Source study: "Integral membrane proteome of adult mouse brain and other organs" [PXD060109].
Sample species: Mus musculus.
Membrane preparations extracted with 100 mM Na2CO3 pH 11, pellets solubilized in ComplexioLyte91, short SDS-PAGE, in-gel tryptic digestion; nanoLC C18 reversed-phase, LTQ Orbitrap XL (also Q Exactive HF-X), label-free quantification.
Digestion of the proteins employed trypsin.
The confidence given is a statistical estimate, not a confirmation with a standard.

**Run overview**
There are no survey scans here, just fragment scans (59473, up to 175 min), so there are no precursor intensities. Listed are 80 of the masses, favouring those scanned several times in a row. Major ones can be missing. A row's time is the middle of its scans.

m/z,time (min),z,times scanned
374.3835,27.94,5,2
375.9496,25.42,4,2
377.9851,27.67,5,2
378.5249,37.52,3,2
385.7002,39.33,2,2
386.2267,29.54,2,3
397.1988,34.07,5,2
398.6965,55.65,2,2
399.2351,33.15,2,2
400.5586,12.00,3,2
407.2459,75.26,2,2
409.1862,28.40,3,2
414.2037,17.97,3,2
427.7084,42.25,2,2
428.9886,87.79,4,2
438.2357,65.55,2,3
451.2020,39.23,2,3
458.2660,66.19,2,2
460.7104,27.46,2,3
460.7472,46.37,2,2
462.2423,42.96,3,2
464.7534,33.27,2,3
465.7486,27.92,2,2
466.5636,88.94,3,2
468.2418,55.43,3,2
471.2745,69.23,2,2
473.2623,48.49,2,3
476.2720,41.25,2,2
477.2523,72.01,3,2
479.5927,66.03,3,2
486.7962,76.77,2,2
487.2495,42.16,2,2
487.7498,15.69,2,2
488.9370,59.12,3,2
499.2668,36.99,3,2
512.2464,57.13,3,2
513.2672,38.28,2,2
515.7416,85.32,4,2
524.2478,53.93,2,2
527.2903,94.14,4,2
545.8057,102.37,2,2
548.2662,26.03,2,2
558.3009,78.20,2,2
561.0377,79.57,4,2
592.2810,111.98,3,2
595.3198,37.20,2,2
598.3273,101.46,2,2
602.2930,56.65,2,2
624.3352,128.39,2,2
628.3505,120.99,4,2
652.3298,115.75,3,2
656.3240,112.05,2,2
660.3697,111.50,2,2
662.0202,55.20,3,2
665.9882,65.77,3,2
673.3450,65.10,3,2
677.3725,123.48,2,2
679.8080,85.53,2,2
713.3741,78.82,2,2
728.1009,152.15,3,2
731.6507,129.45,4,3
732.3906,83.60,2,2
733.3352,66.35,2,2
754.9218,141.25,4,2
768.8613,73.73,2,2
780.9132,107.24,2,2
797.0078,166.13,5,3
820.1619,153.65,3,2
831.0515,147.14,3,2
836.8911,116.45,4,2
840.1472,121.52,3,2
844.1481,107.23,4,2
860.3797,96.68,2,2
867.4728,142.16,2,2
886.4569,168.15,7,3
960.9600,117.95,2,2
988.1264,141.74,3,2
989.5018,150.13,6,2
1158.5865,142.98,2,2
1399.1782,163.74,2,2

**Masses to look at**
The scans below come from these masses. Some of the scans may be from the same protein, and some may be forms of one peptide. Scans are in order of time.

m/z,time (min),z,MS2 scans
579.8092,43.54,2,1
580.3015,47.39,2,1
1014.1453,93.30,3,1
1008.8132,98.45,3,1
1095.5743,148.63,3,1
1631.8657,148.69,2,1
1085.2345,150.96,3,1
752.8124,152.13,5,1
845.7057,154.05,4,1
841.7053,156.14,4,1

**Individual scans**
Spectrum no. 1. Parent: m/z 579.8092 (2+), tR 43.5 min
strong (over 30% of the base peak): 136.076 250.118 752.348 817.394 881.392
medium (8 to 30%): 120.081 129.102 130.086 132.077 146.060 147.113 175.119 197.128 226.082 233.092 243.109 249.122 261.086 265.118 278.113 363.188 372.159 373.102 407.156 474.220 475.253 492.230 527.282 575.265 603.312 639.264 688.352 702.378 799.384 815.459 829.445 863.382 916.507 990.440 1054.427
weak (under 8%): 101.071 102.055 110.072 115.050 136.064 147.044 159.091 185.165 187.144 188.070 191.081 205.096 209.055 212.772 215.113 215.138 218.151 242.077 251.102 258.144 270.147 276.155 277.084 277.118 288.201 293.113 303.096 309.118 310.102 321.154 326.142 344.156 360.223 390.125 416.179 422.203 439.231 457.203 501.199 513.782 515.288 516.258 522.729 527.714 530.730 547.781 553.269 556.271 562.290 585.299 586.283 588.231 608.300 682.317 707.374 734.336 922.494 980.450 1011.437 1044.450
Best match: NQTLVQDNVK, 99%
Protein: Aquaporin-1 (Aqp1, Q02013)
Ions assigned:
- 101.071: Imm-Q
- 129.102: y1-H2O
- 130.086: y1-NH3
- 147.113: y1
- 215.113: a2
- 226.082: b2-NH3
- 243.109: b2
- 326.142: b3-H2O
- 344.156: b3
- 360.223: y3
- 439.231: b4-H2O
- 457.203: int(VQDN)
- 475.253: y4
- 513.782: y9-H2O^2+
- 585.299: y5-H2O
- 586.283: y5-NH3
- 603.312: y5
- 702.378: y6
- 799.384: b7
- 815.459: y7
- 916.507: y8
Probable second peptide in the scan: NYELM(+15.99)ESEK, 2+, precursor 579.75. Ions: y2 276.155, b2 278.113, y3 363.188, b3 407.156, y4 492.230, y5 639.264, y6 752.348, y7 881.392, y8 1044.450

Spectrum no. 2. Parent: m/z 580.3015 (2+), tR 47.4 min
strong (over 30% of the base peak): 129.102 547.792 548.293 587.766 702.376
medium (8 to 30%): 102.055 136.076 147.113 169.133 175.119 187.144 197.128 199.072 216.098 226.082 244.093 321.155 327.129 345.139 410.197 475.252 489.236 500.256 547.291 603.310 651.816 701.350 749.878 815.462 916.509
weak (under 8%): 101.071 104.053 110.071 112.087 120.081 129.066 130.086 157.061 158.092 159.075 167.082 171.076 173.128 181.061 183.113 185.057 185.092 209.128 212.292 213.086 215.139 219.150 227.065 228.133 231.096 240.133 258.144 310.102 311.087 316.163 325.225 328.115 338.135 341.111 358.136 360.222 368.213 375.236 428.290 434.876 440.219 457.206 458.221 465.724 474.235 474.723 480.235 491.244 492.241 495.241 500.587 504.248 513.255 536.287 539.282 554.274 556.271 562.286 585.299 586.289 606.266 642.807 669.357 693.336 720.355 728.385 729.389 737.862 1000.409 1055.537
Compared with scan 1, the neutral mass is about 0.98 Da heavier. Recurring here: scan 1's y1, y3, y4, y5, y6, y7 and y8. Shifted by that mass: that scan's b2 to 244.093, b3 to 345.139.
Best match: N(+0.98)QTLVQDNVK, 80%; NQ(+0.98)TLVQDNVK, 15%
The peaks do not settle the modification site.
Protein: Aquaporin-1 (Aqp1, Q02013)
Ions assigned, assuming the first:
- 101.071: Imm-Q
- 129.102: y1-H2O
- 130.086: y1-NH3
- 147.113: y1
- 216.098: a2
- 226.082: b2-H2O
- 227.065: b2-NH3
- 244.093: b2
- 327.129: b3-H2O
- 328.115: b3-NH3
- 345.139: b3
- 358.136: int(QDN)
- 360.222: y3
- 440.219: b4-H2O
- 457.206: int(VQDN)
- 458.221: b4
- 475.252: y4
- 539.282: b5-H2O
- 585.299: y5-H2O
- 586.289: y5-NH3
- 603.310: y5
- 702.376: y6
- 815.462: y7
- 916.509: y8

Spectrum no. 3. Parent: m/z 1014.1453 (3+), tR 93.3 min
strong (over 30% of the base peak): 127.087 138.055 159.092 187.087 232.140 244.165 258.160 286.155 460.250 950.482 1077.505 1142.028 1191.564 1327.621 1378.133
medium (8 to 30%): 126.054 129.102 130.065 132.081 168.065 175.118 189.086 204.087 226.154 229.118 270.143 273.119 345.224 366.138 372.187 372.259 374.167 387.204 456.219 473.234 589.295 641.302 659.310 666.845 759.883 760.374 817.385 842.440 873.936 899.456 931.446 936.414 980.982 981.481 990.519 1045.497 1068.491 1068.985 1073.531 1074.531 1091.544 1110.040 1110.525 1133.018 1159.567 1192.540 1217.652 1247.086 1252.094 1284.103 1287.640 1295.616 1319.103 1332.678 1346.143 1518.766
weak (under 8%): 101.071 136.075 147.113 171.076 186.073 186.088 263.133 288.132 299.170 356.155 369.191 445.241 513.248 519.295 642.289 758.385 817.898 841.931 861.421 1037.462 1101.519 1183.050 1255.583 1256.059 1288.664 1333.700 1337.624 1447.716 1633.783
Best match: VWTSGQVEEYDLDADDINSRVEM(+15.99)KPK, 99%
Protein: Aquaporin-1 (Aqp1, Q02013)
Ions assigned:
- 101.071: Imm-Q
- 129.102: y1-H2O
- 136.075: Imm-Y
- 147.113: y1
- 159.092: Imm-W
- 171.076: int(TS-H2O)
- 186.088: int(GQ)
- 189.086: int(TS)
- 226.154: y2-H2O
- 229.118: int(VE)
- 244.165: y2
- 258.160: a2
- 273.119: int(SGQ)
- 286.155: b2
- 288.132: int(WT)
- 369.191: b3-H2O
- 372.187: int(SGQV)
- 372.259: y3
- 374.167: int(TSGQ)
- 387.204: b3
- 456.219: b4-H2O
- 513.248: b5-H2O
- 519.295: y4
- 641.302: b6-H2O
- 642.289: b6-NH3
- 659.310: b6
- 666.845: y11^2+
- 758.385: b7
- 759.883: y13^2+
- 817.385: y14^2+
- 873.936: y15^2+
- 899.456: y16-CH4SO^2+
- 931.446: y16^2+
- 1045.497: y18-CH4SO^2+
- 1068.491: y18-H2O^2+
- 1068.985: y18-NH3^2+
- 1077.505: y18^2+
- 1133.018: y19-H2O^2+
- 1142.028: y19^2+
- 1159.567: y20-CH4SO^2+
- 1183.050: y20-NH3^2+
- 1191.564: y20^2+
- 1217.652: y10
- 1247.086: y21-NH3^2+
- 1252.094: y22-CH4SO^2+
- 1255.583: y21^2+
- 1284.103: y22^2+
- 1295.616: y23-CH4SO^2+
- 1319.103: y23-NH3^2+
- 1327.621: y23^2+
- 1332.678: y11
- 1346.143: y24-CH4SO^2+
- 1378.133: y24^2+
- 1447.716: y12
- 1518.766: y13
- 1633.783: y14

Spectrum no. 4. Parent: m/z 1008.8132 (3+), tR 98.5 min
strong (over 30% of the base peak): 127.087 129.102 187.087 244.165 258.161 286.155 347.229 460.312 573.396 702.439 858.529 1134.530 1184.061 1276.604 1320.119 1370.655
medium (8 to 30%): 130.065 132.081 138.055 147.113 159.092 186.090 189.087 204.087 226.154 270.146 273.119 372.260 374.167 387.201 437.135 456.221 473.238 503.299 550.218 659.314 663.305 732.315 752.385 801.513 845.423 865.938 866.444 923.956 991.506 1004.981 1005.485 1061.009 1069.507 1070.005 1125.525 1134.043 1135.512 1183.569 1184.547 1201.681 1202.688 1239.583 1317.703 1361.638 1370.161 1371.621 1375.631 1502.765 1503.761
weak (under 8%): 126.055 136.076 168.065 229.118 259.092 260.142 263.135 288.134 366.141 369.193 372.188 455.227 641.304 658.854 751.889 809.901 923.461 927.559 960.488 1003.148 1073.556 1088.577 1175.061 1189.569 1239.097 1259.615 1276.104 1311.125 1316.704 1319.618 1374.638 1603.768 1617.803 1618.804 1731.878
Against scan 3, the neutral mass is about 16.00 Da lighter. Shared peaks include that scan's b2, b3, b6, y1, y2 and y3. Moved by the same mass, divided by the ion's charge: scan 3's y4 to 503.299, y10 to 1201.681, y11 to 1316.704, y11^2+ to 658.854, y13 to 1502.765.
Best match: VWTSGQVEEYDLDADDINSRVEMKPK, 99%
Protein: Aquaporin-1 (Aqp1, Q02013)
Ions assigned:
- 129.102: y1-H2O
- 136.076: Imm-Y
- 147.113: y1
- 159.092: Imm-W
- 226.154: y2-H2O
- 244.165: y2
- 258.161: a2
- 273.119: int(SGQ)
- 286.155: b2
- 369.193: b3-H2O
- 372.188: int(SGQV)
- 372.260: y3
- 374.167: int(TSGQ)
- 387.201: b3
- 456.221: b4-H2O
- 503.299: y4
- 641.304: b6-H2O
- 658.854: y11^2+
- 659.314: b6
- 751.889: y13^2+
- 752.385: y13^2+ M+1
- 865.938: y15^2+
- 866.444: y15^2+ M+1
- 923.461: y16^2+
- 923.956: y16^2+ M+1
- 1003.148: p-NH3^3+
- 1004.981: y17^2+
- 1005.485: y17^2+ M+1
- 1061.009: y18-NH3^2+
- 1069.507: y18^2+
- 1088.577: y9
- 1125.525: y19-NH3^2+
- 1134.043: y19^2+
- 1175.061: y20-NH3^2+
- 1183.569: y20^2+
- 1184.061: y20^2+ M+1
- 1201.681: y10
- 1202.688: y10 M+1
- 1239.097: y21-NH3^2+
- 1276.104: y22^2+
- 1311.125: y23-NH3^2+
- 1316.704: y11
- 1317.703: y11 M+1
- 1319.618: y23^2+
- 1361.638: y24-NH3^2+
- 1370.161: y24^2+
- 1502.765: y13
- 1503.761: y13 M+1
- 1617.803: y14
- 1618.804: y14 M+1

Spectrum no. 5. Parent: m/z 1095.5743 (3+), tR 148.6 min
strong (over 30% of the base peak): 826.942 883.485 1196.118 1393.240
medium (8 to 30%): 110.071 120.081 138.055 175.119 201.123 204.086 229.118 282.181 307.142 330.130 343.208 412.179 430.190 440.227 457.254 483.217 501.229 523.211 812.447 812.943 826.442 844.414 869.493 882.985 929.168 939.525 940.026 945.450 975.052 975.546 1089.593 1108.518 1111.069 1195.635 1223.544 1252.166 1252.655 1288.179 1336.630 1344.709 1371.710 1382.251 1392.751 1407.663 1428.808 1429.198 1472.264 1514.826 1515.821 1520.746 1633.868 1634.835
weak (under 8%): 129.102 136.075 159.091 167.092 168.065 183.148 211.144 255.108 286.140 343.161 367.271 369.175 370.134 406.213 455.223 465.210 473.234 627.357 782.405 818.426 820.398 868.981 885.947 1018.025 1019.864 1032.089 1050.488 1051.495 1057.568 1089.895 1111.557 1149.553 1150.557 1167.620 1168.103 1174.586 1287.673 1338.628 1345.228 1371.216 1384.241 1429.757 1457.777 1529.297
Best match: no peptide assigned

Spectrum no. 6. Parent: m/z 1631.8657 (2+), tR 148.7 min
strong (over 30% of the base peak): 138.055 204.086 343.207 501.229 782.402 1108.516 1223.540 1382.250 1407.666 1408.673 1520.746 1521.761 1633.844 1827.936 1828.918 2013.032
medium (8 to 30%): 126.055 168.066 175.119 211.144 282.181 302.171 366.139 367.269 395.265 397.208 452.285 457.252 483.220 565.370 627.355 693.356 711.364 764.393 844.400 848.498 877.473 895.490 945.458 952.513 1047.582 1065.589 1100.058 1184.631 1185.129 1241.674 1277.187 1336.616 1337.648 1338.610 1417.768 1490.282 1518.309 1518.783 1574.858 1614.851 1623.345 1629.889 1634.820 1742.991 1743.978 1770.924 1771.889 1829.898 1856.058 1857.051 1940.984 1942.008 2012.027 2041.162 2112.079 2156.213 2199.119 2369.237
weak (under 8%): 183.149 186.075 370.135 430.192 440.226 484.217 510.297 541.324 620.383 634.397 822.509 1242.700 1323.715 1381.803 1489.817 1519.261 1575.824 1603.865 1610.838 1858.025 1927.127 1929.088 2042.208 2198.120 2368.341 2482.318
Best match: DLGGSAPLAIGLSVALGHLLAIDYTGC(+57.02)GINPAR, 99%
Protein: Aquaporin-1 (Aqp1, Q02013)
Ions assigned:
- 175.119: y1
- 183.149: int(PL-CO)
- 211.144: int(PL)
- 282.181: int(APL)
- 343.207: y3
- 395.265: int(PLAI)
- 430.192: b5
- 440.226: y4-NH3
- 452.285: int(PLAIG)
- 457.252: y4
- 483.220: b6-H2O
- 501.229: b6
- 565.370: int(PLAIGL)
- 627.355: y6
- 693.356: b8-H2O
- 711.364: b8
- 764.393: b9-H2O
- 782.402: b9
- 844.400: y8
- 877.473: b10-H2O
- 895.490: b10
- 945.458: y9
- 952.513: b11
- 1047.582: b12-H2O
- 1065.589: b12
- 1108.516: y10
- 1184.631: y23^2+
- 1223.540: y11
- 1336.616: y12
- 1407.666: y13
- 1408.673: y13 M+1
- 1520.746: y14
- 1521.761: y14 M+1
- 1623.345: p-NH3^2+
- 1629.889: b18
- 1633.844: y15
- 1742.991: b19
- 1770.924: y16
- 1827.936: y17
- 1856.058: b20
- 1857.051: b20 M+1
- 1927.127: b21
- 1940.984: y18
- 2012.027: y19
- 2013.032: y19 M+1
- 2198.120: y21
- 2199.119: y21 M+1

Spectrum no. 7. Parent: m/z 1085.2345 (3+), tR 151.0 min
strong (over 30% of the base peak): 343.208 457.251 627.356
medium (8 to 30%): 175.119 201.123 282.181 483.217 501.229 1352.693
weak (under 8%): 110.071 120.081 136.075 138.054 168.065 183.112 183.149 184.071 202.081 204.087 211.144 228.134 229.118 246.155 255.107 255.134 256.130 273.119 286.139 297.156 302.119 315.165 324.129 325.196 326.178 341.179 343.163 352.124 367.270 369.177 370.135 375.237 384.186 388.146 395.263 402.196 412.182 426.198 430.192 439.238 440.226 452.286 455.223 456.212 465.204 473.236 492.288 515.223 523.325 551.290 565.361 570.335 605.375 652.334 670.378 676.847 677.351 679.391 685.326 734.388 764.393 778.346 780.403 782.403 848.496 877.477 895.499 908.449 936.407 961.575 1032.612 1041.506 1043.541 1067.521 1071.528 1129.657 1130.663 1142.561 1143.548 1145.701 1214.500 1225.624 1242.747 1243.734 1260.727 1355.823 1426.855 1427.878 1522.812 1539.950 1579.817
Compared with scan 6, the neutral mass is about 9.04 Da lighter. Recurring here: that scan's b5, b6, b9, y1, y3, y4 and y6. Shifted by that mass: scan 6's y11 to 1214.500.
Best match: DLGGSAPLAIGLSVALGHLLAIDYTGC(+47.98)GINPAR, 90%
Protein: Aquaporin-1 (Aqp1, Q02013)
Ions assigned:
- 110.071: Imm-H
- 136.075: Imm-Y
- 175.119: y1
- 183.149: int(PL-CO)
- 184.071: int(GGS-H2O)
- 201.123: a2
- 202.081: int(GGS)
- 211.144: int(PL)
- 228.134: int(IN)
- 229.118: b2
- 246.155: y2
- 256.130: int(SAP)
- 273.119: int(GGSA)
- 282.181: int(APL)
- 286.139: b3
- 315.165: a4
- 325.196: y3-H2O
- 326.178: y3-NH3
- 343.163: b4
- 343.208: y3
- 395.263: int(PLAI)
- 402.196: a5
- 412.182: b5-H2O
- 430.192: b5
- 439.238: y4-H2O
- 440.226: y4-NH3
- 452.286: int(PLAIG)
- 457.251: y4
- 473.236: a6
- 483.217: b6-H2O
- 501.229: b6
- 570.335: y5
- 627.356: y6
- 764.393: b9-H2O
- 778.346: y7
- 782.403: b9
- 877.477: b10-H2O
- 1214.500: y11

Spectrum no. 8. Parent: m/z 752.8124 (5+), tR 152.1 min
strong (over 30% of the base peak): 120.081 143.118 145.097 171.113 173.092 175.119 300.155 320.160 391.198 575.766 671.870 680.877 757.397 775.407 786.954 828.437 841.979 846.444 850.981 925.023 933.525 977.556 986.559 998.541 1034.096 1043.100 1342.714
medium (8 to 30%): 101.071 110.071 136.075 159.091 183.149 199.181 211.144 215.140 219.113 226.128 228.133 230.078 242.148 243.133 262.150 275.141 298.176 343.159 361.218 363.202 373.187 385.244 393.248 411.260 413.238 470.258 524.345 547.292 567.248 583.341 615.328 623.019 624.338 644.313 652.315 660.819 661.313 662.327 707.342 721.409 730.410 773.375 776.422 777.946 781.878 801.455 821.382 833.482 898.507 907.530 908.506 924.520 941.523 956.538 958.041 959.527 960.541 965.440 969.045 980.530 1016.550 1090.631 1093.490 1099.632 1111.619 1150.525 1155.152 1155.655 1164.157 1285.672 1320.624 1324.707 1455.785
Best match: NDLAHGVNSGQGLGIEIIGTLQLVLC(+57.02)VLATTDRRR, 99%
Protein: Aquaporin-1 (Aqp1, Q02013)
Ions assigned:
- 101.071: Imm-Q
- 110.071: Imm-H
- 175.119: y1
- 228.133: int(GLG)
- 230.078: b2
- 300.155: int(DLA)
- 343.159: b3
- 373.187: int(VLC(+57.02))
- 385.244: int(IIGT)
- 413.238: int(LGIE)
- 567.248: b12-NH3^2+
- 575.766: b12^2+
- 615.328: y10-H2O^2+
- 624.338: y10^2+
- 652.315: b14-NH3^2+
- 660.819: b14^2+
- 671.870: y11-H2O^2+
- 680.877: y11^2+
- 707.342: b7
- 721.409: y12-H2O^2+
- 730.410: y12^2+
- 773.375: b16-NH3^2+
- 777.946: y13-H2O^2+
- 781.878: b16^2+
- 786.954: y13^2+
- 821.382: b8
- 841.979: y14-H2O^2+
- 850.981: y14^2+
- 898.507: y15-H2O^2+
- 907.530: y15^2+
- 958.041: y16^2+
- 965.440: b10
- 977.556: y17-H2O^2+
- 986.559: y17^2+
- 1034.096: y18-H2O^2+
- 1043.100: y18^2+
- 1090.631: y19-H2O^2+
- 1093.490: b11
- 1099.632: y19^2+
- 1150.525: b12
- 1155.152: y20-H2O^2+
- 1155.655: y20-NH3^2+
- 1164.157: y20^2+
- 1320.624: b14
- 1342.714: y11-H2O

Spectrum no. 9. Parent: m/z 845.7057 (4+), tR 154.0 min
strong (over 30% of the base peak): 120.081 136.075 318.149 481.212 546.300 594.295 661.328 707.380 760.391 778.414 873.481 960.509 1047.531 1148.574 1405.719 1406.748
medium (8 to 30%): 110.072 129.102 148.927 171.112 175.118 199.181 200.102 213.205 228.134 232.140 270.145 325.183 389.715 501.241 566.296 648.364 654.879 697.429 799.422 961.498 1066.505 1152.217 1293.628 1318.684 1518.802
Best match: AVM(+15.99)YIIAQC(+57.02)VGAIVATAILSGITSSLVDNSLGR, 99%
Protein: Aquaporin-1 (Aqp1, Q02013)
Ions assigned:
- 136.075: Imm-Y
- 171.112: b2
- 175.118: y1
- 200.102: int(AQ)
- 228.134: int(VGA)
- 232.140: y2
- 318.149: b3
- 481.212: b4
- 546.300: y5
- 566.296: a5
- 594.295: b5
- 661.328: y6
- 707.380: b6
- 760.391: y7
- 778.414: b7
- 873.481: y8
- 960.509: y9
- 1047.531: y10
- 1066.505: b9
- 1148.574: y11
- 1293.628: b12
- 1318.684: y13
- 1405.719: y14
- 1518.802: y15

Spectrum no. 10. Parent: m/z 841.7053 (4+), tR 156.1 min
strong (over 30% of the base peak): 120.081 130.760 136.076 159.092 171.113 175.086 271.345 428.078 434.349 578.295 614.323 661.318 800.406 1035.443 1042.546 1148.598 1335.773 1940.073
Relative to scan 9, this peptide measures about 16.00 Da lighter. Recurring here: scan 9's b2, y6 and y11. Shifted by that mass: that scan's b5 to 578.295.
Best match: AVMYIIAQC(+57.02)VGAIVATAILSGITSSLVDNSLGR, 60%
Protein: Aquaporin-1 (Aqp1, Q02013), if the peptide is right
Ions assigned:
- 136.076: Imm-Y
- 171.113: b2
- 578.295: b5
- 661.318: y6
- 1148.598: y11

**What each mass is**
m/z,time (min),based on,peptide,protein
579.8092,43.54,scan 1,NQTLVQDNVK,Aqp1
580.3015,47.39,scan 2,N(+0.98)QTLVQDNVK (site uncertain),Aqp1
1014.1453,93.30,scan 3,VWTSGQVEEYDLDADDINSRVEM(+15.99)KPK,Aqp1
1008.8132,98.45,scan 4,VWTSGQVEEYDLDADDINSRVEMKPK,Aqp1
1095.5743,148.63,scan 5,unassigned,-
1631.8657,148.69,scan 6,DLGGSAPLAIGLSVALGHLLAIDYTGC(+57.02)GINPAR,Aqp1
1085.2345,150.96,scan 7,DLGGSAPLAIGLSVALGHLLAIDYTGC(+47.98)GINPAR,Aqp1
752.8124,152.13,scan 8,NDLAHGVNSGQGLGIEIIGTLQLVLC(+57.02)VLATTDRRR,Aqp1
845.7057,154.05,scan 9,AVM(+15.99)YIIAQC(+57.02)VGAIVATAILSGITSSLVDNSLGR,Aqp1
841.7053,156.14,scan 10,AVMYIIAQC(+57.02)VGAIVATAILSGITSSLVDNSLGR (uncertain),"Aqp1, if the peptide is right"

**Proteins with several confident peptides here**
- Scans 1, 2, 3, 4, 6, 7, 8 and 9: 5 peptides of Aquaporin-1 (Aqp1, Q02013). These scans cover residues 42-51, 94-161, 163-195 and 244-269 of its 269 residues. Scan 10 may belong here too.